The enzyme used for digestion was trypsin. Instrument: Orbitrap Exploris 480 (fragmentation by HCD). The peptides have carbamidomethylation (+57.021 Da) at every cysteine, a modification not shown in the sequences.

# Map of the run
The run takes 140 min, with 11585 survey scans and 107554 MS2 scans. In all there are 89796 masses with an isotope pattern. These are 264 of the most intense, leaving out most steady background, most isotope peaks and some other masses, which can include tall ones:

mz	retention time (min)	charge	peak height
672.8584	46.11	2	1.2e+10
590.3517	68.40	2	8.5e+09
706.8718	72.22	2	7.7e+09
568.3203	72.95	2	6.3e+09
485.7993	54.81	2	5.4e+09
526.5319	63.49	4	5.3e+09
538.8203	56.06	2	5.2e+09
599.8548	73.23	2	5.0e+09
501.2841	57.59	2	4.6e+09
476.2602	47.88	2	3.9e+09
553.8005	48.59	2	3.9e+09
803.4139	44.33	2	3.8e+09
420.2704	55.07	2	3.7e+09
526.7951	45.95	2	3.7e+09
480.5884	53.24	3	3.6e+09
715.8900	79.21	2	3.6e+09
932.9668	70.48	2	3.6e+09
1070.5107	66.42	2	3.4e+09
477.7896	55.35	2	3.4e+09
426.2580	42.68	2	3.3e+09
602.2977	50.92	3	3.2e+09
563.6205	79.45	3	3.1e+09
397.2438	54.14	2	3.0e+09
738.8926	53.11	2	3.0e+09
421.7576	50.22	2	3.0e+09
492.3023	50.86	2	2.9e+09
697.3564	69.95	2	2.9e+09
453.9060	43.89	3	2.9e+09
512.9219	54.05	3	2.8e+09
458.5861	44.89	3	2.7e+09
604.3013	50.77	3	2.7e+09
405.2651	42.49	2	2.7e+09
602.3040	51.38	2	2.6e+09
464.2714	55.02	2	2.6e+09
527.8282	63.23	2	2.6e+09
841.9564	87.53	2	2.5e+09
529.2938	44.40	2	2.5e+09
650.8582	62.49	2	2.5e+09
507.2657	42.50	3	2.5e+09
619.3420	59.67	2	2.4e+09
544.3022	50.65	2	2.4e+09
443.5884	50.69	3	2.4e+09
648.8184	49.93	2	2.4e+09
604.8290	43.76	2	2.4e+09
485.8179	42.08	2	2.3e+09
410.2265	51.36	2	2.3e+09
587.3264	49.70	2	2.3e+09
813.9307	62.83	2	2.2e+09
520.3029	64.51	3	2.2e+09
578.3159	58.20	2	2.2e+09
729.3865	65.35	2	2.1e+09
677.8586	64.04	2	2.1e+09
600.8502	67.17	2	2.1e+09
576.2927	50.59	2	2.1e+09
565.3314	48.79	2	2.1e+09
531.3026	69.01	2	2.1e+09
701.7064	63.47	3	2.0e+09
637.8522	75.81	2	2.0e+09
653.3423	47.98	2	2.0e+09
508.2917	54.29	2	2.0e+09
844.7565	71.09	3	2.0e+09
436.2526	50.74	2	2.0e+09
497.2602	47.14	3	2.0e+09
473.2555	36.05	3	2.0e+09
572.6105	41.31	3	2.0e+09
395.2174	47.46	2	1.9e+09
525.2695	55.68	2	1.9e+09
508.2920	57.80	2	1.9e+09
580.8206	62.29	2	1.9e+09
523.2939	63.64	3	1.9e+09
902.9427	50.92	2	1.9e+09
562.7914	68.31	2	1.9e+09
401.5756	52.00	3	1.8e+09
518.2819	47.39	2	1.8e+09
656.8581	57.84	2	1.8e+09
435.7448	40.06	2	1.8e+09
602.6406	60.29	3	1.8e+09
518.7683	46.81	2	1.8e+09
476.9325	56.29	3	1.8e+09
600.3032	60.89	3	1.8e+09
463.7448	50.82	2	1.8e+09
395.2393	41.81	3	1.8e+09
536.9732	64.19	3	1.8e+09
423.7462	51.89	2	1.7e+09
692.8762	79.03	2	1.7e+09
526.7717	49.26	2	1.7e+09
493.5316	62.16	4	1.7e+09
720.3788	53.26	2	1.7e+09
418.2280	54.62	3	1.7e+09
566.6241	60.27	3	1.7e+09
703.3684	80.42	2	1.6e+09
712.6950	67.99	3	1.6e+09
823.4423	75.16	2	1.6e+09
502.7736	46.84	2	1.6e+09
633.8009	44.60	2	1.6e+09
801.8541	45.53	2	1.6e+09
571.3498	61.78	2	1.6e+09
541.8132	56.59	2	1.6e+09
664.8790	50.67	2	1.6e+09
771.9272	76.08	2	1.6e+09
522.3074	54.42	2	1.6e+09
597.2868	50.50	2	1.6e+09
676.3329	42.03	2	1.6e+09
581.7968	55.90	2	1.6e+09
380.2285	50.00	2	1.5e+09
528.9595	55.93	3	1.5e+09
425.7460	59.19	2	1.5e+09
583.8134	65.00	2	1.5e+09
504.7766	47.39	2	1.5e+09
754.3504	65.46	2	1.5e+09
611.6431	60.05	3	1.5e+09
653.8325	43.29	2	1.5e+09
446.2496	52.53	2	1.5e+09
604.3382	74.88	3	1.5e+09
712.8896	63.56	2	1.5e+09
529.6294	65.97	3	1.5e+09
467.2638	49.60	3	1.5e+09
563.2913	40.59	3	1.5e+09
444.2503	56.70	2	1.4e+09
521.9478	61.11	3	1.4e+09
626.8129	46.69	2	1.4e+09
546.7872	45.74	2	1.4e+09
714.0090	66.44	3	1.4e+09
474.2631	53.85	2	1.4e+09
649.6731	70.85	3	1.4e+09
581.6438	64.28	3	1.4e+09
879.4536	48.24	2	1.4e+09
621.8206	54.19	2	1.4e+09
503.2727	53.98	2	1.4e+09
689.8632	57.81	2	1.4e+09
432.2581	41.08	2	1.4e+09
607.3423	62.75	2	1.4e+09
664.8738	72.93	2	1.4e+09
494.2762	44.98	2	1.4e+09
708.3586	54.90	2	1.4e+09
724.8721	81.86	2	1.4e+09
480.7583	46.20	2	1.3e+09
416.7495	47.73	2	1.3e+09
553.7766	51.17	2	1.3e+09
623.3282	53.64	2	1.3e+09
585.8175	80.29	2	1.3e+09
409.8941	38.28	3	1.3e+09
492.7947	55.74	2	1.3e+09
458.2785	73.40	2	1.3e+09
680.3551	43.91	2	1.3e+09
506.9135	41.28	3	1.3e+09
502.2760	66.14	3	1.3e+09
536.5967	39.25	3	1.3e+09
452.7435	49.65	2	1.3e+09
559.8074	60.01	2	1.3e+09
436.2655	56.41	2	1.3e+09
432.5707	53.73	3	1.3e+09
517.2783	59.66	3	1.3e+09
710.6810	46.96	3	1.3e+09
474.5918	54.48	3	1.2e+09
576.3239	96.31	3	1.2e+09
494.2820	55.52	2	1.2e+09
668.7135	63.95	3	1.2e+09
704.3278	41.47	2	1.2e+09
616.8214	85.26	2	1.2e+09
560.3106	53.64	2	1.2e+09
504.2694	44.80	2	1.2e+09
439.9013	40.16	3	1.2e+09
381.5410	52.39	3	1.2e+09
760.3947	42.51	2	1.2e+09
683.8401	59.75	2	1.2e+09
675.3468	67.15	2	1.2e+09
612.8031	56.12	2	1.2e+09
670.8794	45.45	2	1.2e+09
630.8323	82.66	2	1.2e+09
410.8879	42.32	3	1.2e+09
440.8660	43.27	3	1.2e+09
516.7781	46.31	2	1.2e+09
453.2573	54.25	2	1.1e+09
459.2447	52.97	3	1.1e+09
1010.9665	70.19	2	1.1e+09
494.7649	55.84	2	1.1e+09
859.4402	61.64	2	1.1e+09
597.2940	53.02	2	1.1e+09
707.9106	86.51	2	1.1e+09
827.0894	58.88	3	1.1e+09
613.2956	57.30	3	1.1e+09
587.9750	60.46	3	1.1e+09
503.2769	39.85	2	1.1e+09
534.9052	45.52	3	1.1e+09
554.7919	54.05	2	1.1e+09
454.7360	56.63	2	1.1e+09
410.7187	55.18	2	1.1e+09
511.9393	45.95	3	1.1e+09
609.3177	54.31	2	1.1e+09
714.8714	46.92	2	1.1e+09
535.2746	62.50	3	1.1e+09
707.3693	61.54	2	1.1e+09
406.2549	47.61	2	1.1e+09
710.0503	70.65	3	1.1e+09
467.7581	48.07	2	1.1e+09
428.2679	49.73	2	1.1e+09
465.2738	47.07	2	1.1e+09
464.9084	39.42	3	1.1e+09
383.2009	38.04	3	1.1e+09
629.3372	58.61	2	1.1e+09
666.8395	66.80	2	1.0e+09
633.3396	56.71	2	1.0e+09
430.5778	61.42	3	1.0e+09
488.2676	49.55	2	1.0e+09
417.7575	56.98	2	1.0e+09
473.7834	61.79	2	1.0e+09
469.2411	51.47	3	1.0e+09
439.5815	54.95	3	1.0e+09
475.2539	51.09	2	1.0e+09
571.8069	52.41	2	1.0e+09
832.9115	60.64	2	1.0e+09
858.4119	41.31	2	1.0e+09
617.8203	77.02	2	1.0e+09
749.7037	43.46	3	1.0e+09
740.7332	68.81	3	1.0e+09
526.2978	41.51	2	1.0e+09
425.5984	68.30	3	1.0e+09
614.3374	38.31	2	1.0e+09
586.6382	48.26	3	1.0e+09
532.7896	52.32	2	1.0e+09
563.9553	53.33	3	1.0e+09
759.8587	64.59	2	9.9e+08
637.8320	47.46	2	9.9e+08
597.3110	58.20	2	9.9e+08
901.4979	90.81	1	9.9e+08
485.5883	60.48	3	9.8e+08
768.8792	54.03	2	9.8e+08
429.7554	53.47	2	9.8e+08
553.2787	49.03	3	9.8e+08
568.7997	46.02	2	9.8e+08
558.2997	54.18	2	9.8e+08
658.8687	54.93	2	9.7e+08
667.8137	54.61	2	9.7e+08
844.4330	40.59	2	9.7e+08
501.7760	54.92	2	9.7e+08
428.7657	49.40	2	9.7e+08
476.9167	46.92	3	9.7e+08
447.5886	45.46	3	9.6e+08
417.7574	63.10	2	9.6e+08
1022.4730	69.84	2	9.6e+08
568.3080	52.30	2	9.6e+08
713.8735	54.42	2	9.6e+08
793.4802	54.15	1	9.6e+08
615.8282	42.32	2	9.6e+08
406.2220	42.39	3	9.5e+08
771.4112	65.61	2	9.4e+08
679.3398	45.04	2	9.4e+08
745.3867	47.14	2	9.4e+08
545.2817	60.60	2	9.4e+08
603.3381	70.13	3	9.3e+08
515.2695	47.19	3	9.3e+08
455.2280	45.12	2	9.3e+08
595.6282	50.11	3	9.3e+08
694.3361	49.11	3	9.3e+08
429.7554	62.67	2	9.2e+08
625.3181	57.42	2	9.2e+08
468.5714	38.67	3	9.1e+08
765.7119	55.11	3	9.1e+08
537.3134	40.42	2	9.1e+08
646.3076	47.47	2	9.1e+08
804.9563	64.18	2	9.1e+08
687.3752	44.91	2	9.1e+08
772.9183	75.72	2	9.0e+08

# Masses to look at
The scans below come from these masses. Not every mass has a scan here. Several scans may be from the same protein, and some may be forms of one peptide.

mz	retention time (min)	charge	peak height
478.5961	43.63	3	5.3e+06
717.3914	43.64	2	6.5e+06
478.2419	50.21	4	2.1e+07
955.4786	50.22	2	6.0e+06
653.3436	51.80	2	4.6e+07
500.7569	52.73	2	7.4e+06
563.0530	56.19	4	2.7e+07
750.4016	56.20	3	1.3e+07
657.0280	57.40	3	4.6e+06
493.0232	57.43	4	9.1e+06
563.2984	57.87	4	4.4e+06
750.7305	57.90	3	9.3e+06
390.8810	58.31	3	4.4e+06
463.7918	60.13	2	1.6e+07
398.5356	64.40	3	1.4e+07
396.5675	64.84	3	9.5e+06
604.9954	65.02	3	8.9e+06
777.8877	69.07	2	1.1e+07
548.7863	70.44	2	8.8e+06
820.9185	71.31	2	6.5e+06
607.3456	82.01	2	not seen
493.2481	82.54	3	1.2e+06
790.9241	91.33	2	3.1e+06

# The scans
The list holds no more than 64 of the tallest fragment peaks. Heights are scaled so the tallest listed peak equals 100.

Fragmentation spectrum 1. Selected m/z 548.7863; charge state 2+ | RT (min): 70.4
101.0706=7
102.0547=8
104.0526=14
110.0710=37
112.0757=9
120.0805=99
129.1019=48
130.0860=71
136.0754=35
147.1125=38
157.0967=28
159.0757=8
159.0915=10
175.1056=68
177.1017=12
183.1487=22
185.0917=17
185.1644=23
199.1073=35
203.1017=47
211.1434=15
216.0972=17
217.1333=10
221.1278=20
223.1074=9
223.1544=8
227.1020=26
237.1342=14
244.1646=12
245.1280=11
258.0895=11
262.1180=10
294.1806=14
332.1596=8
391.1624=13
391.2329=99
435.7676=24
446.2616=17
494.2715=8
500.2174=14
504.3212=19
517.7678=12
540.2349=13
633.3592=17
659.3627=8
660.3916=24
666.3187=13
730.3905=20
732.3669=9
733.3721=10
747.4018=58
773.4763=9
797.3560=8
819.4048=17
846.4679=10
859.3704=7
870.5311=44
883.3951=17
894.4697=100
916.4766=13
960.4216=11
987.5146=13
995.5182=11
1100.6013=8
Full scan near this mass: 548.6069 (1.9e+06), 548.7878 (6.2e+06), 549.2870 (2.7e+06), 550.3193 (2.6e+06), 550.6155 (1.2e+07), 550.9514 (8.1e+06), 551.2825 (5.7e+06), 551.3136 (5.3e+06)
Proposed peptides:
- TTFNELPFK (prob. 99%)
Source protein: Probable cysteine desulfurase (DWX27_02100, A0AAQ0RUY1, Bacteroides intestinalis)
Assigned peaks:
ion	m/z
y7	894.4697
immonium F	120.0805
y3	391.2329
y1-NH3	130.0860
a2	175.1056
y6	747.4018
y1-H2O	129.1019
b2	203.1017
y1	147.1125
internal LP-CO	183.1487
y4	504.3212
y5	633.3592
b2-H2O	185.0917
internal LP	211.1434
y2	294.1806
internal FNE	391.1624
internal PF	245.1280
y8	995.5182
internal PF-CO	217.1333
internal FN	262.1180
immonium E	102.0547
b3-H2O	332.1596
Another precursor seems to contribute: NTAPCIAWAAYHIR, 3+, precursor 548.61. Ions: b2 216.0972, y5 659.3627, y7 916.4766, y8 987.5146, y9 1100.6013

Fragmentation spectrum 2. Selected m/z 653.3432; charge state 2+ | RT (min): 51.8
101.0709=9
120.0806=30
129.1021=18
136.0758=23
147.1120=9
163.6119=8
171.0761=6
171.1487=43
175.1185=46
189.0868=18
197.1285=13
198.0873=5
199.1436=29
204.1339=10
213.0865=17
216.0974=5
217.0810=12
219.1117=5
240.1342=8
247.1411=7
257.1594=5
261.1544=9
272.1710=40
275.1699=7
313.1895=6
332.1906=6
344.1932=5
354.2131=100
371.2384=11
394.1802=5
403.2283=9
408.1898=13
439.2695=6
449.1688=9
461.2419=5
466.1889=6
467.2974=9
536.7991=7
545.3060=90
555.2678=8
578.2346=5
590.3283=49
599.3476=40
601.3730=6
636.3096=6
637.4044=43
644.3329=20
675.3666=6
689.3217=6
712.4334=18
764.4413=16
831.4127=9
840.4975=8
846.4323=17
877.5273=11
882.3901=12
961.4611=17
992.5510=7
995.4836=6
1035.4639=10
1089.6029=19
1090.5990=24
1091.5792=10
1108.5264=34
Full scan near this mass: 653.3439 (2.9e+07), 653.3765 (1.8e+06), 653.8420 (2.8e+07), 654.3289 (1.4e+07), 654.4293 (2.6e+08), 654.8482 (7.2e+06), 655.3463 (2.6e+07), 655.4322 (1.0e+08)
Proposed peptides:
- QSSYQLPVAQGK (prob. 99%)
Source protein: 6-aminohexanoate-dimer hydrolase (nylB', A0A6N2RH74, Bacteroides intestinalis)
Assigned peaks:
ion	m/z
y6	599.3476
y10	1090.5990
immonium Y	136.0758
precursor-H2O++	644.3329
y1-H2O	129.1021
y7	712.4334
y2	204.1339
b4-NH3	449.1688
y1	147.1120
a1	101.0709
y4	403.2283
y8	840.4975
y10-H2O++	536.7991
b6-H2O	689.3217
b4	466.1889
y3	332.1906
b2	216.0974
b2-H2O	198.0873

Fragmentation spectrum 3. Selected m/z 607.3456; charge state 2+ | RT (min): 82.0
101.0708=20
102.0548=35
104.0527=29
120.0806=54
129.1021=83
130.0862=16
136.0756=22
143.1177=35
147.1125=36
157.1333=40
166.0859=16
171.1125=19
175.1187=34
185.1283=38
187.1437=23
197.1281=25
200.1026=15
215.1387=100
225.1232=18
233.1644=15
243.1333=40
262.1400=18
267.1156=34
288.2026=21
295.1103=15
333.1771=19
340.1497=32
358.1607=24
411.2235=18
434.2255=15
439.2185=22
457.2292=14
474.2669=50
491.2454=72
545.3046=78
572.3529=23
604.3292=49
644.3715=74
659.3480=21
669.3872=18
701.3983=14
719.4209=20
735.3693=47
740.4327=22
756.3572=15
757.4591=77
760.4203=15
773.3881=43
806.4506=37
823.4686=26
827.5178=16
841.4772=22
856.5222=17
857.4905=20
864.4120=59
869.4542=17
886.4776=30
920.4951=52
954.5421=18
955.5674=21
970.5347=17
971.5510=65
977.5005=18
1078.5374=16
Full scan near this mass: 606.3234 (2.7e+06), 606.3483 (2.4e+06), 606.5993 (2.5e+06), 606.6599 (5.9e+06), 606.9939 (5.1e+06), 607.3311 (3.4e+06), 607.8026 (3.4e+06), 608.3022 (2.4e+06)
Proposed peptides:
- EIDVLVAGIER (prob. 99%)
Source protein: Probable cysteine desulfurase (DWX27_02100, A0AAQ0RUY1, Bacteroides intestinalis)
Assigned peaks:
ion	m/z
a2	215.1387
y5	545.3046
y7	757.4591
y6	644.3715
y9	971.5510
y4	474.2669
b2	243.1333
a1	102.0548
y1	175.1187
b3-H2O	340.1497
b3	358.1607
b4-H2O	439.2185
b2-H2O	225.1232
b6	669.3872
y8	856.5222
b4	457.2292
Another precursor seems to contribute: GLKLEQATIEMLGTADK, 3+, precursor 606.66. Ions: y1 147.1125, b2 171.1125, y2 262.1400, y3 333.1771, y4 434.2255, y5 491.2454, y6 604.3292, y7 735.3693, b7 740.4327, b8 841.4772, y8 864.4120, y9 977.5005, y10 1078.5374

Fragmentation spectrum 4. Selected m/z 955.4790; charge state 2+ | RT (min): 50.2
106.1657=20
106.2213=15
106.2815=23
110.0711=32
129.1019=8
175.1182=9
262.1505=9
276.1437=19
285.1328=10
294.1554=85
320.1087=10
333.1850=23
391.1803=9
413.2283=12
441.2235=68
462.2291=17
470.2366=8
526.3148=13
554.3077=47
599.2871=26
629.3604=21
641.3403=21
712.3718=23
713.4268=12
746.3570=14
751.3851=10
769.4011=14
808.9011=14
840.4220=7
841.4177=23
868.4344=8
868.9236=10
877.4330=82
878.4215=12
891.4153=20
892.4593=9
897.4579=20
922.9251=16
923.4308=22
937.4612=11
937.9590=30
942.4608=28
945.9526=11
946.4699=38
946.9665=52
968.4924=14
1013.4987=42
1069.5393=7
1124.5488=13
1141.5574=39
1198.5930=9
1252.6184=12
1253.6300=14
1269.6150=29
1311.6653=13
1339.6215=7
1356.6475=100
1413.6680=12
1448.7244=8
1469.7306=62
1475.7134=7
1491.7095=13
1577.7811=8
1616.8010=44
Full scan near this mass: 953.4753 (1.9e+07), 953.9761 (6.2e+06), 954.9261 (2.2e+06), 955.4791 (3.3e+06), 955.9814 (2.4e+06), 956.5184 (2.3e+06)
Proposed peptides:
- GVHFLSQQATELHEASR (prob. 99%)
Source protein: Probable cysteine desulfurase (DWX27_02100, A0AAQ0RUY1, Bacteroides intestinalis)
Assigned peaks:
ion	m/z
y12	1356.6475
b3	294.1554
y15++	877.4330
b4	441.2235
y13	1469.7306
precursor-NH3++	946.9665
b5	554.3077
y14	1616.8010
y9	1013.4987
y10	1141.5574
precursor-H2O++	946.4699
immonium H	110.0711
y11	1269.6150
y8	942.4608
y5	599.2871
y6	712.3718
y3	333.1850
y7	841.4177
b6	641.3403
b8	897.4579
b3-H2O	276.1437
y4	462.2291
y14++	808.9011
b7	769.4011
b9	968.4924
a5	526.3148
b12	1311.6653
a4	413.2283
internal HF	285.1328
y15-NH3++	868.9236
b7-H2O	751.3851
b11	1198.5930
y2	262.1505
y1	175.1182
b13	1448.7244
a2	129.1019
b10	1069.5393
y12-NH3	1339.6215

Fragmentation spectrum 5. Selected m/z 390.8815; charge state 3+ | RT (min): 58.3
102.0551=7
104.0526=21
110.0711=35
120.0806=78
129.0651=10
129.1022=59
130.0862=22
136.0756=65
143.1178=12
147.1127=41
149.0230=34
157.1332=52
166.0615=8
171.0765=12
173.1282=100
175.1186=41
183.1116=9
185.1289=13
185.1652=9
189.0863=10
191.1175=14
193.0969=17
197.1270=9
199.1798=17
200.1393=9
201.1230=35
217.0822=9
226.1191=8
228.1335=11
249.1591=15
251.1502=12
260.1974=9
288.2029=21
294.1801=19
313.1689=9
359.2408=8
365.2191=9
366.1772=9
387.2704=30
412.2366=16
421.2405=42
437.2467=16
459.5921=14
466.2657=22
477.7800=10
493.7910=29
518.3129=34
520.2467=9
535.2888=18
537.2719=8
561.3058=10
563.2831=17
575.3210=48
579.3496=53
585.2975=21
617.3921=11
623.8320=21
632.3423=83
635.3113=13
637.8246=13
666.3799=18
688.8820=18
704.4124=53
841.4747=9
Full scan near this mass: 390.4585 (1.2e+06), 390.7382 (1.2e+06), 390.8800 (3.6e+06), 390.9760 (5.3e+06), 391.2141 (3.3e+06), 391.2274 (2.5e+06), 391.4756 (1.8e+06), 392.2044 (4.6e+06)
Proposed peptides:
- TDIHSVMVLR (prob. 99%)
Source protein: 6-aminohexanoate-dimer hydrolase (nylB', A0A6N2RH74, Bacteroides intestinalis)
Assigned peaks:
ion	m/z
y6	704.4124
y7++	421.2405
y1	175.1186
immonium H	110.0711
y4	518.3129
y3	387.2704
immonium M	104.0526
y2	288.2029
y9++	535.2888
y7-H2O++	412.2366
b6-H2O	635.3113
y4-NH3++	251.1502
a2	189.0863
y8++	477.7800
y7	841.4747
b2	217.0822
internal DIH	366.1772

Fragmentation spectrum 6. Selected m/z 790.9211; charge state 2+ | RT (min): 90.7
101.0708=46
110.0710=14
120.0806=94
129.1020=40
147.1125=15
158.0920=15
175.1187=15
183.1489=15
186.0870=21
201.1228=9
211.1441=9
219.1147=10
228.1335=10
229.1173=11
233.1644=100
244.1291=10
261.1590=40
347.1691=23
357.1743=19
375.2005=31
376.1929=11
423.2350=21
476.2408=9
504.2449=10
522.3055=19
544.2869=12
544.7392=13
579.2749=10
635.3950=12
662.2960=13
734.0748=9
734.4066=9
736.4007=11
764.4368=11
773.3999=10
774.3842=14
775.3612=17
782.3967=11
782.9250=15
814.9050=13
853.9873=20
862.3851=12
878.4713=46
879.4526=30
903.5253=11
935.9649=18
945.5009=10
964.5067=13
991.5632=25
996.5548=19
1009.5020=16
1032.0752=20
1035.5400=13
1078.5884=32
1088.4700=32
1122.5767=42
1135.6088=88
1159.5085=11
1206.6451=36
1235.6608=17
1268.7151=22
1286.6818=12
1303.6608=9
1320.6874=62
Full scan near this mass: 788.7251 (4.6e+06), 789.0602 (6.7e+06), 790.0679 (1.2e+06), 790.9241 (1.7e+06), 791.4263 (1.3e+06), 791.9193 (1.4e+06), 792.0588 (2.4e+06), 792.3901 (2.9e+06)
Proposed peptides:
- FINAGSINEIVFTR (prob. 99%)
Source protein: Probable cysteine desulfurase (DWX27_02100, A0AAQ0RUY1, Bacteroides intestinalis)
Assigned peaks:
ion	m/z
a2	233.1644
immonium F	120.0806
y10	1135.6088
y12	1320.6874
y7	878.4713
b2	261.1590
y11	1206.6451
y9	1078.5884
b3	375.2005
y8	991.5632
internal NA	186.0870
y3	423.2350
y4	522.3055
internal INE	357.1743
y1-NH3	158.0920
y1	175.1187
y6	764.4368
internal IN	228.1335
internal SI	201.1228
y12-NH3	1303.6608

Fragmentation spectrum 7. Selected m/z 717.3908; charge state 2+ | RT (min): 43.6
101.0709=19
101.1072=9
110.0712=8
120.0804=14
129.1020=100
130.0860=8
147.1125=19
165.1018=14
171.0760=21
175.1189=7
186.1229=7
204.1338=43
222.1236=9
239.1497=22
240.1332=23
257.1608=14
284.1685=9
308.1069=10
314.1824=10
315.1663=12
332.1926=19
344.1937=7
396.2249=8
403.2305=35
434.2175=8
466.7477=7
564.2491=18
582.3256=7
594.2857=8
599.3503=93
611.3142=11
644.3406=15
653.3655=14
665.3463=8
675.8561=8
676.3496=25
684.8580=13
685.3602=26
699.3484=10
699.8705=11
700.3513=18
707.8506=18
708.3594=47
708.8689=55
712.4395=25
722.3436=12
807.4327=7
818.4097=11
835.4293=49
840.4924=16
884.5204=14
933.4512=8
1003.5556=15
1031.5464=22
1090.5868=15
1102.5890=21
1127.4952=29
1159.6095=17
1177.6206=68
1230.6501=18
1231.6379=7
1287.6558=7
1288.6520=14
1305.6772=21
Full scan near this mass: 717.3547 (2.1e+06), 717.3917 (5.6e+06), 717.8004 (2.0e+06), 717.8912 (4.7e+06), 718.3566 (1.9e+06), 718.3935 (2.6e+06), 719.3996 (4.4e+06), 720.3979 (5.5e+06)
Compared with scan 2, this peptide measures about 128.10 Da heavier. The peaks in common include that scan's y1, y2, y3, y4, y6, y7, y8 and y10. Moved by the same mass: scan 2's b2 to 344.1937 (b3 here), b4 to 594.2857 (b5 here).
Proposed peptides:
- KQSSYQLPVAQGK (prob. 99%)
Source protein: 6-aminohexanoate-dimer hydrolase (nylB', A0A6N2RH74, Bacteroides intestinalis)
Assigned peaks:
ion	m/z
y1-H2O	129.1020
y6	599.3503
y11	1177.6206
b7	835.4293
y2	204.1338
y4	403.2305
y7	712.4395
b2-NH3	240.1332
b2-H2O	239.1497
b9	1031.5464
y12	1305.6772
b10	1102.5890
immonium Q	101.0709
y1	147.1125
y3	332.1926
b11	1230.6501
y11-H2O	1159.6095
y8	840.4924
b12++	644.3406
y9	1003.5556
y10	1090.5868
y12-NH3	1288.6520
b2	257.1608
b6	722.3436
y3-NH3	315.1663
b7-NH3	818.4097
y3-H2O	314.1824
a1	101.1072
b5	594.2857
y1-NH3	130.0860
internal PVAQ	396.2249
b12	1287.6558
a7	807.4327
b3	344.1937
b8++	466.7477
y6-NH3	582.3256
y2-H2O	186.1229

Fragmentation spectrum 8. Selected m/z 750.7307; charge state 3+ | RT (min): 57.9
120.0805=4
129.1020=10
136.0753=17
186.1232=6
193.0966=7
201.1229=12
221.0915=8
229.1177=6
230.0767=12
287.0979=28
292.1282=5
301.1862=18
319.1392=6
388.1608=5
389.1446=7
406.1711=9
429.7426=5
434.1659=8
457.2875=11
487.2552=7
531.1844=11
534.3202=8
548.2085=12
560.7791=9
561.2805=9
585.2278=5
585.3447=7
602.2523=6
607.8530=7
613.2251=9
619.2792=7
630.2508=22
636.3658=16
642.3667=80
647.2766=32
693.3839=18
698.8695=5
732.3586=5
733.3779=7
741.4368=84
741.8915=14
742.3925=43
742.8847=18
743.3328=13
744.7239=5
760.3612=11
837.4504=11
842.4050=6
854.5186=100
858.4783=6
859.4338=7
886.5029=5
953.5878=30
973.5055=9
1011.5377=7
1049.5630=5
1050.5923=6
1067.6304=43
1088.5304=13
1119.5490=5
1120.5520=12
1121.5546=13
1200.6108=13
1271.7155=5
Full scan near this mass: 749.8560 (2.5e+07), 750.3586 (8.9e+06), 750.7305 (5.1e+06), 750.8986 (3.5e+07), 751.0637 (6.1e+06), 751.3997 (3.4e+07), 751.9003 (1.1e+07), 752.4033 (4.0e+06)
Proposed peptides:
- EVYGKPLVYLDN[Deamidated]GATTQKPR (prob. 90%)
Source protein: Probable cysteine desulfurase (DWX27_02100, A0AAQ0RUY1, Bacteroides intestinalis)
Assigned peaks:
ion	m/z
immonium Y	136.0753
y10	1088.5304
a2	201.1229
y15++	837.4504
y9	973.5055
y18++	1011.5377
y9++	487.2552
b2	229.1177
y8	858.4783
b9	1049.5630
y8++	429.7426
b8	886.5029
precursor-H2O+++	744.7239

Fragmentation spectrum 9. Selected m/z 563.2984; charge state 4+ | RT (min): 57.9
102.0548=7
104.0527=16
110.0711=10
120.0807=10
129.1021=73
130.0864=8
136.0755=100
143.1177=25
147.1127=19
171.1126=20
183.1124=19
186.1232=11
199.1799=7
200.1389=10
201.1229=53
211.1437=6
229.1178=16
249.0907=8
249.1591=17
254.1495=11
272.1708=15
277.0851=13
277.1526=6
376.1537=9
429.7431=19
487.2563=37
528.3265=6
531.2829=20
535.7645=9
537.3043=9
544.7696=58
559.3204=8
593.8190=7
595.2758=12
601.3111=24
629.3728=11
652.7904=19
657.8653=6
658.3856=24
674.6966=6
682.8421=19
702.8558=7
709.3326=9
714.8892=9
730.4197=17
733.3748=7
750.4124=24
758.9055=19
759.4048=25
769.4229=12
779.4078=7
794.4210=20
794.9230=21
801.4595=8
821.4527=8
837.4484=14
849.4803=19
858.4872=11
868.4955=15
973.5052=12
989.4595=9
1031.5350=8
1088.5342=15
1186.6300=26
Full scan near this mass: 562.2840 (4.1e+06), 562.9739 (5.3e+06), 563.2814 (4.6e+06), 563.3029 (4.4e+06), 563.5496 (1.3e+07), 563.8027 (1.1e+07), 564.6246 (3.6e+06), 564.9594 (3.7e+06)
The same neutral mass as scan 8, in a different charge state and at about the same time. Shared peaks include that scan's b2, y8, y8++, y9, y9++, y10 and y15++.
Proposed peptides:
- EVYGKPLVYLDN[Deamidated]GATTQKPR (prob. 99%)
Source protein: Probable cysteine desulfurase (DWX27_02100, A0AAQ0RUY1, Bacteroides intestinalis)
Assigned peaks:
ion	m/z
immonium Y	136.0755
y10++	544.7696
a2	201.1229
y9++	487.2563
y11++	601.3111
y8++	429.7431
y12++	682.8421
y6	730.4197
internal YL-CO	249.1591
b2	229.1178
y10	1088.5342
b8-H2O	868.4955
y2	272.1708
y15++	837.4484
b7-H2O	769.4229
y9	973.5052
internal GK	186.1232
y5	629.3728
y8	858.4872
y10-H2O++	535.7645
y7	801.4595
a1	102.0548
y18+++	674.6966
internal YL	277.1526
y4	528.3265
internal PL	211.1437

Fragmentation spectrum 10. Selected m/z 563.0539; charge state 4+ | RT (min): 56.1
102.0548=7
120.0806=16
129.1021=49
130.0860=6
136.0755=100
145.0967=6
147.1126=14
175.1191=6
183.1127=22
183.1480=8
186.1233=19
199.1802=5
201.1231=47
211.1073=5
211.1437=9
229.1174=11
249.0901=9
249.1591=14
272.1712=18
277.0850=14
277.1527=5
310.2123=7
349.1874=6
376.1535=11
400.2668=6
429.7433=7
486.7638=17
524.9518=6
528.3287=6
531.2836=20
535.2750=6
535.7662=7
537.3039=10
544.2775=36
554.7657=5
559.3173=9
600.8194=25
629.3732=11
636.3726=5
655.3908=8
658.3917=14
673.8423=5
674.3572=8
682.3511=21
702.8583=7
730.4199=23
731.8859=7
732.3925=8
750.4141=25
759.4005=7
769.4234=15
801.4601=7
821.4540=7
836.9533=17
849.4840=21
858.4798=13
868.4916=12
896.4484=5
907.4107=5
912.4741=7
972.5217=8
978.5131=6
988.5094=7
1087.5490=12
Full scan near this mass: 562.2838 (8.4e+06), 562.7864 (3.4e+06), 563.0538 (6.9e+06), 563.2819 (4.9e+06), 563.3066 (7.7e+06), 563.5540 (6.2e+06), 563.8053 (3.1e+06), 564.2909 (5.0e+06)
Relative to scan 9, the neutral mass is about 0.98 Da lighter. The peaks in common include that scan's b2, y2, y4, y5, y6, y7, y8 and y8++. Shifted by that mass, divided by the ion's charge: that scan's y9 to 972.5217, y9++ to 486.7638, y10 to 1087.5490, y10++ to 544.2775, y11++ to 600.8194.
Proposed peptides:
- EVYGKPLVYLDNGATTQKPR (prob. 99%)
Source protein: Probable cysteine desulfurase (DWX27_02100, A0AAQ0RUY1, Bacteroides intestinalis)
Assigned peaks:
ion	m/z
immonium Y	136.0755
a2	201.1231
y10++	544.2775
y11++	600.8194
y6	730.4199
y12++	682.3511
internal GK	186.1233
y2	272.1712
y15++	836.9533
y9++	486.7638
b7-H2O	769.4234
internal YL-CO	249.1591
y8	858.4798
y10	1087.5490
b8-H2O	868.4916
y5	629.3732
b2	229.1174
internal PL	211.1437
internal PL-CO	183.1480
b6	674.3572
y9	972.5217
y13++ iso1	732.3925
y8++	429.7433
y13++	731.8859
internal PLV	310.2123
a1	102.0548
y7	801.4601
y10-NH3++	535.7662
internal YGK	349.1874
y3	400.2668
y1	175.1191
y10-H2O++	535.2750
y4	528.3287
y12-NH3++	673.8423
internal YL	277.1527
b2-H2O	211.1073
Another precursor seems to contribute: M[Oxidation]EVNVYNIK, 2+, precursor 563.28. Ions: y1 147.1126, b2 277.0850, b3 376.1535, y4 537.3039, y5 636.3726, y6 750.4141, y7 849.4840

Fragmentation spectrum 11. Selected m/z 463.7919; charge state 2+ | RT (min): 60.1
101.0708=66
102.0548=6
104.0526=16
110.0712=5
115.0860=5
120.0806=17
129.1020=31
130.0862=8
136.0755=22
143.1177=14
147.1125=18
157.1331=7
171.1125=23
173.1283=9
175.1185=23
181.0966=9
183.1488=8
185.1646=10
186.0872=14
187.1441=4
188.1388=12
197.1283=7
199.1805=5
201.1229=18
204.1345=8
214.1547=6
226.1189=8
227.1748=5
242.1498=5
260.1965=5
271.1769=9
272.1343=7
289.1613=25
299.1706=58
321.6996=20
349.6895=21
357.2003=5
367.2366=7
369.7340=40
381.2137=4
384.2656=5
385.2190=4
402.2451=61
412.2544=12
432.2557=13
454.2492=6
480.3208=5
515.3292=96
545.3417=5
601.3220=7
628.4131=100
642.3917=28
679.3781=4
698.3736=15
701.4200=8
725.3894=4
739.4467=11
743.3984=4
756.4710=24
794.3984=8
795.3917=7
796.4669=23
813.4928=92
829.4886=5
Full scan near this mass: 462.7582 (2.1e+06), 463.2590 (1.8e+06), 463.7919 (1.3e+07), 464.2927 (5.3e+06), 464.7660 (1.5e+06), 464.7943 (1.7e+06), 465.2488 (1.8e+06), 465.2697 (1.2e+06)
Proposed peptides:
- LGQLLLNR (prob. 99%)
Source protein: 6-aminohexanoate-dimer hydrolase (nylB', A0A6N2RH74, Bacteroides intestinalis)
Assigned peaks:
ion	m/z
y5	628.4131
y4	515.3292
y7	813.4928
immonium Q	101.0708
y3	402.2451
b3	299.1706
y2	289.1613
y6	756.4710
y1	175.1185
b2	171.1125
y7-NH3	796.4669
internal GQ	186.0872
a2	143.1177
b4	412.2544
y6-NH3	739.4467
a3	271.1769
y2-NH3	272.1343
internal QL-CO	214.1547
internal LL	227.1748
internal QL	242.1498
internal LL-CO	199.1805
y3-NH3	385.2190

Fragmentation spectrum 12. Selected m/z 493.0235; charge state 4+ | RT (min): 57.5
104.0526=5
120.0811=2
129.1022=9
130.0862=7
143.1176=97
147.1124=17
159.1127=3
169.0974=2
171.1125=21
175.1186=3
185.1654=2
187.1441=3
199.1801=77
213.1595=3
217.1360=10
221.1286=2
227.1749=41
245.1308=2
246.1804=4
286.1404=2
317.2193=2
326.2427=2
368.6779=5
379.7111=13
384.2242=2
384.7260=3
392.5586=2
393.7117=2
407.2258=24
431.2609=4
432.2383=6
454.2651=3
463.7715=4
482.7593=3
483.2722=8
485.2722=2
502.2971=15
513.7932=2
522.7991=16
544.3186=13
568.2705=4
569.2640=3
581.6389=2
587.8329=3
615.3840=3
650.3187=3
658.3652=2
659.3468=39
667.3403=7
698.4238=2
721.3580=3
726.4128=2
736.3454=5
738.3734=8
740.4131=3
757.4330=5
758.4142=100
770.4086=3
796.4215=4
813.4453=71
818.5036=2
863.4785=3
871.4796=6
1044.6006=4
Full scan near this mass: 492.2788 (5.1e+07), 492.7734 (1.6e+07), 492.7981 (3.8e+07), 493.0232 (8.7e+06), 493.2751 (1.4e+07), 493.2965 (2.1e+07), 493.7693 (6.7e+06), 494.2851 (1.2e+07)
Proposed peptides:
- LLPAVGDEPLTPGKDYKR (prob. 90%)
Source protein: 6-aminohexanoate-dimer hydrolase (nylB', A0A6N2RH74, Bacteroides intestinalis)
Assigned peaks:
ion	m/z
a2	199.1801
b2	227.1749
y13++	738.3734
y7++	432.2383
y1	175.1186
y8++	482.7593
y7	863.4785
y10++	587.8329
internal TPGK	384.2242
y16+++	581.6389

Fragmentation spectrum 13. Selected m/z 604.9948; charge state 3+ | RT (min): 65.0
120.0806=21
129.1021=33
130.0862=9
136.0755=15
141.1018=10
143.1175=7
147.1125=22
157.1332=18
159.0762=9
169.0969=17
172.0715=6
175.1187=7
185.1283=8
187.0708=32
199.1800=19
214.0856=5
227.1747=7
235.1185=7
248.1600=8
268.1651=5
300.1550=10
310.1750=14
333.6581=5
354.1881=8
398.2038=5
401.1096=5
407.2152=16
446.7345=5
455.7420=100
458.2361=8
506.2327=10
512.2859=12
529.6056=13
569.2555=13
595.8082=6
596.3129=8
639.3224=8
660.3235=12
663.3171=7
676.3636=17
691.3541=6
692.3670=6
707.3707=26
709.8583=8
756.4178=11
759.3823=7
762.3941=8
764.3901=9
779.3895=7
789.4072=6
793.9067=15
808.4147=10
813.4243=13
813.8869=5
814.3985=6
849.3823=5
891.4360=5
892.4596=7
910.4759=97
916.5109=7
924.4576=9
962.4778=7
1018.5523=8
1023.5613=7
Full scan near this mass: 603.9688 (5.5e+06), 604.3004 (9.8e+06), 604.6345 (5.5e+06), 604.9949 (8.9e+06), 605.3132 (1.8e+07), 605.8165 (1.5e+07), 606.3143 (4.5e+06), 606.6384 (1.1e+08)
Against scan 12, this peptide measures about 156.10 Da lighter. Recurring here: that scan's b2. Moved by the same mass, divided by the ion's charge: scan 12's y7 to 707.3707 (y6 here), y7++ to 354.1881 (y6++ here), y13++ to 660.3235 (y12++ here), y16+++ to 529.6056 (y15+++ here).
Proposed peptides:
- LLPAVGDEPLTPGKDYK (prob. 99%)
Source protein: 6-aminohexanoate-dimer hydrolase (nylB', A0A6N2RH74, Bacteroides intestinalis)
Assigned peaks:
ion	m/z
y1-H2O	129.1021
y6	707.3707
y1	147.1125
a2	199.1800
y15++	793.9067
immonium Y	136.0755
y2	310.1750
y15+++	529.6056
internal PAVGDE	569.2555
y12++	660.3235
y7	808.4147
y1-NH3	130.0862
y13++	709.8583
y9	1018.5523
y6++	354.1881
b2	227.1747
internal PGKD	398.2038
internal PAV	268.1651
Another precursor seems to contribute: DALPHWELTK, 2+, precursor 605.32. Ions: b2 187.0708, y2 248.1600, b3 300.1550, y5 676.3636, y6 813.4243, b7 849.3823, y7 910.4759, y8 1023.5613

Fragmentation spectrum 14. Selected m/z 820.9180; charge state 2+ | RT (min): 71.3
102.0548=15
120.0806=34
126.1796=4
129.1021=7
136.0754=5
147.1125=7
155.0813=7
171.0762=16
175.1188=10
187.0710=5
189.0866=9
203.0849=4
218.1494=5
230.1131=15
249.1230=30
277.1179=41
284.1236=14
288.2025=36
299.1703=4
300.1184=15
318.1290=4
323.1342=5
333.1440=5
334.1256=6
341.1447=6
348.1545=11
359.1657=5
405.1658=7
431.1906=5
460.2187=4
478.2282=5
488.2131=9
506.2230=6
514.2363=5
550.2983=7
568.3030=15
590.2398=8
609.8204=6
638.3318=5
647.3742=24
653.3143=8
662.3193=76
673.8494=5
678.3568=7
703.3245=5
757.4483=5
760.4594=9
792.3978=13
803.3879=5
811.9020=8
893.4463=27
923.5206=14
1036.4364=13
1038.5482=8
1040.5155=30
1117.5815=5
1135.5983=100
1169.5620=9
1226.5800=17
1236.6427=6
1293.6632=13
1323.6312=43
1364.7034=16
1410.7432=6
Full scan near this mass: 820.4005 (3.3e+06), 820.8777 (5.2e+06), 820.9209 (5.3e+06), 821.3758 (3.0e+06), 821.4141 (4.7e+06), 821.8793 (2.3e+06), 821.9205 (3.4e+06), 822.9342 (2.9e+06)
Proposed peptides:
- FEAGTPDYIGTTGLAK (prob. 90%)
Source protein: Probable cysteine desulfurase (DWX27_02100, A0AAQ0RUY1, Bacteroides intestinalis)
Assigned peaks:
ion	m/z
y11	1135.5983
b2	277.1179
immonium F	120.0806
a2	249.1230
y7	647.3742
y14	1364.7034
y11++	568.3030
internal AGT	230.1131
immonium E	102.0548
y9	923.5206
y13	1293.6632
b3	348.1545
y8	760.4594
b5-H2O	488.2131
precursor-H2O++	811.9020
y10	1038.5482
y1-H2O	129.1021
y1	147.1125
b5	506.2230
y12	1236.6427
y12-H2O++	609.8204
y14-H2O++	673.8494
a5	478.2282
y2	218.1494
immonium Y	136.0754
y13-H2O++	638.3318
y11-H2O	1117.5815
Another precursor seems to contribute: TSEPGEFTNQFDIR, 2+, precursor 820.87. Ions: y1 175.1188, b2 189.0866, y2 288.2025, b3 318.1290, y4 550.2983, y5 678.3568, y6 792.3978, y7 893.4463, y8 1040.5155, y9 1169.5620, y10 1226.5800, y11 1323.6312

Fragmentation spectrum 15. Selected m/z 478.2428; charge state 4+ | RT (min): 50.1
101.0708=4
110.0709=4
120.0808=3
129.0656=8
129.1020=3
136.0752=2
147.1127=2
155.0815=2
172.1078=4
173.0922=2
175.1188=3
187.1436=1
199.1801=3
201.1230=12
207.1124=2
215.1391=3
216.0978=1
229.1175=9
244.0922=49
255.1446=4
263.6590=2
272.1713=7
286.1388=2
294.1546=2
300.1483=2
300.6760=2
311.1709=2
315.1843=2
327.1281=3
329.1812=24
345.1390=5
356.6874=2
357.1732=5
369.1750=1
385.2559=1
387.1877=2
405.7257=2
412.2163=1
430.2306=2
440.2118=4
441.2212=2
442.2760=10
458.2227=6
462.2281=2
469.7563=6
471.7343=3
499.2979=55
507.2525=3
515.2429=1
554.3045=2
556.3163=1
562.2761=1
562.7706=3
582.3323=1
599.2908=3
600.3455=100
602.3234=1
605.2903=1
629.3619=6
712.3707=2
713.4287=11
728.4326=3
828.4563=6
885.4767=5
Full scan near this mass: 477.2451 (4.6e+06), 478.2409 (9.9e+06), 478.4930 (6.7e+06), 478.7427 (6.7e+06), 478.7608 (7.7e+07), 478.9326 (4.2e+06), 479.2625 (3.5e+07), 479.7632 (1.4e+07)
The same neutral mass as scan 4, at another charge and at about the same time. The peaks in common include that scan's b3, b4, b5, y1, y4, y5 and y6.
Proposed peptides:
- GVHFLSQQATELHEASR (prob. 90%)
Source protein: Probable cysteine desulfurase (DWX27_02100, A0AAQ0RUY1, Bacteroides intestinalis)
Assigned peaks:
ion	m/z
immonium Q	101.0708
immonium H	110.0709
y5	599.2908
immonium F	120.0808
y10-NH3++	562.7706
a2	129.1020
y8++	471.7343
y1	175.1188
y9++	507.2525
y4	462.2281
b5	554.3045
y5++	300.1483
b3	294.1546
b4	441.2212
y6++	356.6874
y6	712.3707
y10-H2O++	562.2761
Another precursor seems to contribute: AGDITGGLPR, 2+, precursor 478.76. Ions: b2 129.0656, b3 244.0922, y2 272.1713, b4 357.1732, y3 385.2559, y4 442.2760, b5 458.2227, y5 499.2979, b6 515.2429, y6 600.3455, y7 713.4287, y8 828.4563, y9 885.4767

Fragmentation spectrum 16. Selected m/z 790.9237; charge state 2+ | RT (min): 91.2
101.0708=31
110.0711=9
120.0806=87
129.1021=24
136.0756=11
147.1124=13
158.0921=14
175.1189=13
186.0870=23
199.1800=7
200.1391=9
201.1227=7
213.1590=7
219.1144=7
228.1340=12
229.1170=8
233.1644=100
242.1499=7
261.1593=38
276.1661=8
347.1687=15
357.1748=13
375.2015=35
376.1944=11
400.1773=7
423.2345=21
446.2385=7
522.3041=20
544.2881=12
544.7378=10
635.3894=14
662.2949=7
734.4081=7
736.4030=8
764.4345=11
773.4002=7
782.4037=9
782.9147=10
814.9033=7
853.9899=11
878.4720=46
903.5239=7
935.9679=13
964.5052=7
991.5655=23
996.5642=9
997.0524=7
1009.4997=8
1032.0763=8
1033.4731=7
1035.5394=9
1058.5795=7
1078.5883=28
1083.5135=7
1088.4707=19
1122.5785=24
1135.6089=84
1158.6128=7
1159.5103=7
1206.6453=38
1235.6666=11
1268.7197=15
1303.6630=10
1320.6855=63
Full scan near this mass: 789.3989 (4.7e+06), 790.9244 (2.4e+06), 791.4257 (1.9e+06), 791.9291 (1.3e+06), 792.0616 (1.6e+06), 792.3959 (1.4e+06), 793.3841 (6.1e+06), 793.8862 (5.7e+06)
The same precursor as scan 6 and at about the same time. Recurring here: that scan's y3, y4, y6, y7, y9, y10, y11 and y12.
Proposed peptides:
- FINAGSINEIVFTR (prob. 99%)
Source protein: Probable cysteine desulfurase (DWX27_02100, A0AAQ0RUY1, Bacteroides intestinalis)
Assigned peaks:
ion	m/z
a2	233.1644
immonium F	120.0806
y10	1135.6089
y12	1320.6855
y7	878.4720
b2	261.1593
y11	1206.6453
b3	375.2015
y9	1078.5883
internal NA	186.0870
y3	423.2345
y4	522.3041
y1-NH3	158.0921
y5	635.3894
y1	175.1189
internal INE	357.1748
internal IN	228.1340
y6	764.4345
y12-NH3	1303.6630
precursor-NH3++	782.4037
internal IN-CO	200.1391
y2	276.1661
b11	1158.6128
b4	446.2385
internal IV	213.1590
internal SI	201.1227

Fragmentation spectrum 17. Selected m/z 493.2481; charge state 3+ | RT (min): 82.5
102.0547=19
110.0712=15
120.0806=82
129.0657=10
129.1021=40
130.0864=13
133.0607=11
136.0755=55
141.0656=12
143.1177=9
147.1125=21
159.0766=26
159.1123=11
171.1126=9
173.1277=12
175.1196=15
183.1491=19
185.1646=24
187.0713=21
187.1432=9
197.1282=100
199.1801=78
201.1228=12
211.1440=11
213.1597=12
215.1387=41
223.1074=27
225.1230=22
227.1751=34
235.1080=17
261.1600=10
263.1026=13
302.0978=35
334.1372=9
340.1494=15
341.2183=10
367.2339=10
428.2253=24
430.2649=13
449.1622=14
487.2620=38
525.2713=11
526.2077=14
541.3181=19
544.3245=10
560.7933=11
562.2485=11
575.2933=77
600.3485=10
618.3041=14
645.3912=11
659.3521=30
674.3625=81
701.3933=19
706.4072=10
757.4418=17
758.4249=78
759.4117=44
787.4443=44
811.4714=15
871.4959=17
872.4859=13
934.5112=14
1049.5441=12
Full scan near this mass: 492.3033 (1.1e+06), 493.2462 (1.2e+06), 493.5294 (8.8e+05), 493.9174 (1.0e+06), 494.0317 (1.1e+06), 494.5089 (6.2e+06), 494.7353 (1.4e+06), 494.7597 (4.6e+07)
Proposed peptides:
- ELDADFLVFSGHK (prob. 99%)
Source protein: Probable cysteine desulfurase (DWX27_02100, A0AAQ0RUY1, Bacteroides intestinalis)
Assigned peaks:
ion	m/z
immonium F	120.0806
y6	674.3625
y5	575.2933
y7	787.4443
a2	215.1387
y1-H2O	129.1021
internal DAD	302.0978
y4	428.2253
b2-H2O	225.1230
y1	147.1125
a1	102.0547
immonium H	110.0712
b3-H2O	340.1494
y11++	618.3041
y8	934.5112
b5-H2O	526.2077
y1-NH3	130.0864
y9	1049.5441
y9++	525.2713
y10++	560.7933
internal ADF	334.1372

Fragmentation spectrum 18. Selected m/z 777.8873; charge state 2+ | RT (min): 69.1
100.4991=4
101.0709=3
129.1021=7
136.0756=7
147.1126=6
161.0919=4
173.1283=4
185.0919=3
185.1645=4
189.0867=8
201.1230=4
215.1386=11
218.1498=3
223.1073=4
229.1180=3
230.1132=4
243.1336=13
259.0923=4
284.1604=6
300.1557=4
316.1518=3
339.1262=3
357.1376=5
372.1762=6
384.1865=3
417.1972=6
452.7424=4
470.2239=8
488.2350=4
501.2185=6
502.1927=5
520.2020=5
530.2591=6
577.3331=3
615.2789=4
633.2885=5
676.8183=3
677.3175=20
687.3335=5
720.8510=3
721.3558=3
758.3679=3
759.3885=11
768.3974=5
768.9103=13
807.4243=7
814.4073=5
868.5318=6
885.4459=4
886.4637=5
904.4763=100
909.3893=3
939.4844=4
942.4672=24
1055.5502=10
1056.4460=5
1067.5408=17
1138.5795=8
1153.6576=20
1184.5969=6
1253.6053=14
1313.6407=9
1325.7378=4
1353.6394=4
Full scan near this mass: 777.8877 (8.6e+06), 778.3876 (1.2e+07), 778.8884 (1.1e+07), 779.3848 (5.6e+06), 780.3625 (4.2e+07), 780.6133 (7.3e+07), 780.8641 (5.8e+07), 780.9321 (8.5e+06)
Proposed peptides:
- TSIDAYPPYSIEAK (prob. 99%)
Source protein: 6-aminohexanoate-dimer hydrolase (nylB', A0A6N2RH74, Bacteroides intestinalis)
Assigned peaks:
ion	m/z
y8	904.4763
y9	1067.5408
y11	1253.6053
b5-H2O	470.2239
b2	189.0867
y10	1138.5795
immonium Y	136.0756
y7	807.4243
y1-H2O	129.1021
y1	147.1126
b3-H2O	284.1604
b4	417.1972
b6-H2O	633.2885
internal PPYSIE	687.3335
y8-H2O	886.4637
internal IDA	300.1557
b5	488.2350
y2-NH3	201.1230
y8++	452.7424
a2	161.0919
y2	218.1498
internal ID	229.1180
internal SID	316.1518
Another precursor seems to contribute: IEEELGANAVYGYK, 2+, precursor 778.38. Ions: b2 243.1336, b3 372.1762, b4 501.2185, y4 530.2591, y7 814.4073, y8 885.4459, y9 942.4672, y10 1055.5502, y11 1184.5969, y12 1313.6407

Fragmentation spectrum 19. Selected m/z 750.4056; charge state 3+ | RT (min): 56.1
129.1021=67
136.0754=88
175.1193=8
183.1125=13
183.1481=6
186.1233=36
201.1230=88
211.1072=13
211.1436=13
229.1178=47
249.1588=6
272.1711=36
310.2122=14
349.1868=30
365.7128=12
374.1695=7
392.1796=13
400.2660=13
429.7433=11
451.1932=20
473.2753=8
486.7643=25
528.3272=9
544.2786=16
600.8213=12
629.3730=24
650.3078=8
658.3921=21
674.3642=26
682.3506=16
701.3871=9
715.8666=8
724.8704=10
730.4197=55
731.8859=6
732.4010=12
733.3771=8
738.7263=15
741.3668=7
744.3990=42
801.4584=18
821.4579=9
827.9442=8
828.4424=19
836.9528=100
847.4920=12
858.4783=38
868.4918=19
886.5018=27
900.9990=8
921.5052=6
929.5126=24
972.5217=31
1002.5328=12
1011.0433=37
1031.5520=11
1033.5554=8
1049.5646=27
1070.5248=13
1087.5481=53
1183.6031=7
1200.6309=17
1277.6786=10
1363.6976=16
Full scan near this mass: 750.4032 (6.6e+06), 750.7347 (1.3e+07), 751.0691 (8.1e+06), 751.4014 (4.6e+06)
The same neutral mass as scan 10, in a different charge state and at about the same time. Shared peaks include that scan's y9, y9++, y10, y10++, y11++, y12++, y13++ and y15++.
Proposed peptides:
- EVYGKPLVYLDNGATTQKPR (prob. 99%)
Source protein: Probable cysteine desulfurase (DWX27_02100, A0AAQ0RUY1, Bacteroides intestinalis)
Assigned peaks:
ion	m/z
y15++	836.9528
immonium Y	136.0754
a2	201.1230
y6	730.4197
y10	1087.5481
b2	229.1178
precursor-H2O+++	744.3990
y8	858.4783
y18++	1011.0433
internal GK	186.1233
y2	272.1711
y9	972.5217
internal YGK	349.1868
b9	1049.5646
b8	886.5018
y18+++	674.3642
y9++	486.7643
y5	629.3730
y17++	929.5126
y15-NH3++	828.4424
b8-H2O	868.4918
y7	801.4584
y11	1200.6309
y12	1363.6976
y10++	544.2786
y12++	682.3506
internal PLV	310.2122
b3	392.1796
y10-NH3	1070.5248
y3	400.2660
internal PL	211.1436
b2-H2O	211.1072
y11++	600.8213
y6++	365.7128
y18-NH3++	1002.5328
b9-H2O	1031.5520
y8++	429.7433
b13++	724.8704
b11	1277.6786
internal PLVYLD	701.3871
y4	528.3272
y15-H2O++	827.9442
y16++	900.9990
y1	175.1193
b13-H2O++	715.8666
internal PLVY	473.2753
b3-H2O	374.1695
y11-NH3	1183.6031
internal PL-CO	183.1481
y13++	731.8859

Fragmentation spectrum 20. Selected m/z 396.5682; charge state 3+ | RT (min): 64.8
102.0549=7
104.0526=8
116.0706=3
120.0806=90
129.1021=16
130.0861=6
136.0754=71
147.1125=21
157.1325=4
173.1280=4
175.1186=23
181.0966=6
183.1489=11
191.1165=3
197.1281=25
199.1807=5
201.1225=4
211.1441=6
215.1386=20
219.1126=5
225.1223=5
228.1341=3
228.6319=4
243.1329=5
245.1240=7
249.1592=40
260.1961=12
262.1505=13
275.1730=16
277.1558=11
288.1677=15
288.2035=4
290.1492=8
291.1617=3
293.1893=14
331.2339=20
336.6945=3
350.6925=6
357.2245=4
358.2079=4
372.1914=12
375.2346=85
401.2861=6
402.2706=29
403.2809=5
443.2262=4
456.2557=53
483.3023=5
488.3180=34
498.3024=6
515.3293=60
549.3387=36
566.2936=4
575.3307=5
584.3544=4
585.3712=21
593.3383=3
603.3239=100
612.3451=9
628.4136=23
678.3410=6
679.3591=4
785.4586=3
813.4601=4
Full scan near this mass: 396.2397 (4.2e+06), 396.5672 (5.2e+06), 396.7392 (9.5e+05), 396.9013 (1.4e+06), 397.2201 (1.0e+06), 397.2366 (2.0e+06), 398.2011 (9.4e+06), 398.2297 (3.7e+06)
Proposed peptides:
- IRADFPILSR (prob. 99%)
Source protein: Probable cysteine desulfurase (DWX27_02100, A0AAQ0RUY1, Bacteroides intestinalis)
Assigned peaks:
ion	m/z
b5	603.3239
immonium F	120.0806
y3	375.2346
b4	456.2557
y4	488.3180
y1	175.1186
y5	585.3712
y5++	293.1893
y2	262.1505
internal PI-CO	183.1489
y2-NH3	245.1240
internal PI	211.1441
b6++	350.6925
a5	575.3307
internal LS	201.1225
y3-H2O	357.2245
y3-NH3	358.2079
internal LS-CO	173.1280
b4++	228.6319
b7	813.4601

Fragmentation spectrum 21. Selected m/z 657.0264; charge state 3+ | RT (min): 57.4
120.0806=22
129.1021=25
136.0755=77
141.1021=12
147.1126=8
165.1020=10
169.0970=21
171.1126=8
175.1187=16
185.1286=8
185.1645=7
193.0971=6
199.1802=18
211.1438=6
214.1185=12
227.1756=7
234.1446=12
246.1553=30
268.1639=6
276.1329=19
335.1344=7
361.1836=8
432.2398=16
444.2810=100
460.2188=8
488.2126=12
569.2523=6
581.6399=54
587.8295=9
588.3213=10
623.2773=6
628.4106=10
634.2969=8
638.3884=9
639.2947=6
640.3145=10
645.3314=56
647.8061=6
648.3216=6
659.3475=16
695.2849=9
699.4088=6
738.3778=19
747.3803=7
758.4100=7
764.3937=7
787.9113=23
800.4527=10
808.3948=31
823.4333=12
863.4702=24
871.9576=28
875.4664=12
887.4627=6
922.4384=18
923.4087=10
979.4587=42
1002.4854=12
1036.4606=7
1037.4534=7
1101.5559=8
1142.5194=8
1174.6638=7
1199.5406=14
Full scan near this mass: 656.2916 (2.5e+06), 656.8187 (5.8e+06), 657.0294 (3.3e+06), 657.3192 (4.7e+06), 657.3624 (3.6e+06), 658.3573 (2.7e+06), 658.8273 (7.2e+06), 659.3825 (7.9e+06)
Same neutral mass as scan 12, at another charge and at about the same time. The peaks in common include that scan's b2, y1, y7, y7++, y10++, y13++ and y16+++.
Proposed peptides:
- LLPAVGDEPLTPGKDYKR (prob. 90%)
Source protein: 6-aminohexanoate-dimer hydrolase (nylB', A0A6N2RH74, Bacteroides intestinalis)
Assigned peaks:
ion	m/z
immonium Y	136.0755
y16+++	581.6399
y16++	871.9576
y7	863.4702
y14++	787.9113
y13++	738.3778
a2	199.1802
y1	175.1187
y7++	432.2398
y15++	823.4333
y10++	587.8295
y10	1174.6638
b2	227.1756
internal PAVGDE	569.2523
internal PAV	268.1639
Another precursor seems to contribute: LGYGNYGNLDAR, 2+, precursor 656.82. Ions: b2 171.1126, y2 246.1553, y3 361.1836, y6 645.3314, y7 808.3948, y8 922.4384, y9 979.4587, y10 1142.5194, y11 1199.5406

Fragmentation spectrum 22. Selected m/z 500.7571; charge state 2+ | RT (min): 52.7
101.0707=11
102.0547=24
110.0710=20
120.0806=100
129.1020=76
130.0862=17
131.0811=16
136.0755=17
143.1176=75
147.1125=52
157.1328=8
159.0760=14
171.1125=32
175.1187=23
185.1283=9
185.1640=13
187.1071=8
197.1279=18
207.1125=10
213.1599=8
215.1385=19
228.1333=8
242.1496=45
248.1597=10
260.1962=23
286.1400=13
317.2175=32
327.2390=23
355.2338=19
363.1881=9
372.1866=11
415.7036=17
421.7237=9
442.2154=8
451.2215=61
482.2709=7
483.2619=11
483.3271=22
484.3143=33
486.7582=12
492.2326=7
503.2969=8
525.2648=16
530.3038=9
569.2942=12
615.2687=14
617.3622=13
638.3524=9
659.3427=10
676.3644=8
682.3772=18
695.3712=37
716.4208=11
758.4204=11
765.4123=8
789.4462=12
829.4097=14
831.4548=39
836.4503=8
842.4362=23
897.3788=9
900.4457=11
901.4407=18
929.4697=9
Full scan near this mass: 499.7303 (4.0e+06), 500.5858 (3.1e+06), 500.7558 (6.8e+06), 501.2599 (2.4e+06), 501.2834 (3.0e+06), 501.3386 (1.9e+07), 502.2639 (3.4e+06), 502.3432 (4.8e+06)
Proposed peptides:
- ASFGIYNTK (prob. 99%)
Source protein: Probable cysteine desulfurase (DWX27_02100, A0AAQ0RUY1, Bacteroides intestinalis)
Assigned peaks:
ion	m/z
immonium F	120.0806
y1-H2O	129.1020
y1	147.1125
y6	695.3712
y7	842.4362
y1-NH3	130.0862
immonium Y	136.0755
a2	131.0811
y4	525.2648
b2	159.0760
y2	248.1597
y5	638.3524
y7++	421.7237
y8	929.4697
Another precursor seems to contribute: VAM[Oxidation]LSFSTK, 2+, precursor 500.26. Ions: b2 171.1125, y5 569.2942, y6 682.3772, y7 829.4097, y8 900.4457

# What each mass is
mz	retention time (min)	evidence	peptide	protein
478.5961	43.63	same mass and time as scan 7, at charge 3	KQSSYQLPVAQGK	nylB'
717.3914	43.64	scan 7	KQSSYQLPVAQGK	nylB'
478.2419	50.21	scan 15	GVHFLSQQATELHEASR	Probable cysteine desulfurase (A0AAQ0RUY1)
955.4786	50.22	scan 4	GVHFLSQQATELHEASR	Probable cysteine desulfurase (A0AAQ0RUY1)
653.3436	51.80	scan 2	QSSYQLPVAQGK	nylB'
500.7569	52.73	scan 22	ASFGIYNTK	Probable cysteine desulfurase (A0AAQ0RUY1)
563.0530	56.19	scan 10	EVYGKPLVYLDNGATTQKPR	Probable cysteine desulfurase (A0AAQ0RUY1)
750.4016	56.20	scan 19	EVYGKPLVYLDNGATTQKPR	Probable cysteine desulfurase (A0AAQ0RUY1)
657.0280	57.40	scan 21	LLPAVGDEPLTPGKDYKR	nylB'
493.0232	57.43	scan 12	LLPAVGDEPLTPGKDYKR	nylB'
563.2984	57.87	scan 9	EVYGKPLVYLDN[Deamidated]GATTQKPR	Probable cysteine desulfurase (A0AAQ0RUY1)
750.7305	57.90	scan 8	EVYGKPLVYLDN[Deamidated]GATTQKPR	Probable cysteine desulfurase (A0AAQ0RUY1)
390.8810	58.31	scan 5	TDIHSVMVLR	nylB'
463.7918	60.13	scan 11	LGQLLLNR	nylB'
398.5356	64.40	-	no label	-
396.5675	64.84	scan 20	IRADFPILSR	Probable cysteine desulfurase (A0AAQ0RUY1)
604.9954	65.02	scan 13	LLPAVGDEPLTPGKDYK	nylB'
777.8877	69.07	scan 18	TSIDAYPPYSIEAK	nylB'
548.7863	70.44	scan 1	TTFNELPFK	Probable cysteine desulfurase (A0AAQ0RUY1)
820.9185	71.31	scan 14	FEAGTPDYIGTTGLAK	Probable cysteine desulfurase (A0AAQ0RUY1)
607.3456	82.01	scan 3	EIDVLVAGIER	Probable cysteine desulfurase (A0AAQ0RUY1)
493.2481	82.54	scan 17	ELDADFLVFSGHK	Probable cysteine desulfurase (A0AAQ0RUY1)
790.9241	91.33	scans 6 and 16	FINAGSINEIVFTR	Probable cysteine desulfurase (A0AAQ0RUY1)

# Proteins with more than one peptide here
- Scans 1, 3, 4, 6, 8, 9, 10, 14, 15, 16, 17, 19, 20 and 22: 9 peptides of Probable cysteine desulfurase (DWX27_02100, A0AAQ0RUY1, Bacteroides intestinalis). These scans cover residues 7-36, 56-72, 78-91, 213-225, 263-287, 379-387 and 389-399 of its 404 residues.
- Scans 2, 5, 7, 11, 12, 13, 18 and 21: 7 peptides of 6-aminohexanoate-dimer hydrolase (nylB', A0A6N2RH74, Bacteroides intestinalis). These scans cover residues 55-64, 237-244, 329-346, 350-362 and 421-434 of its 500 residues.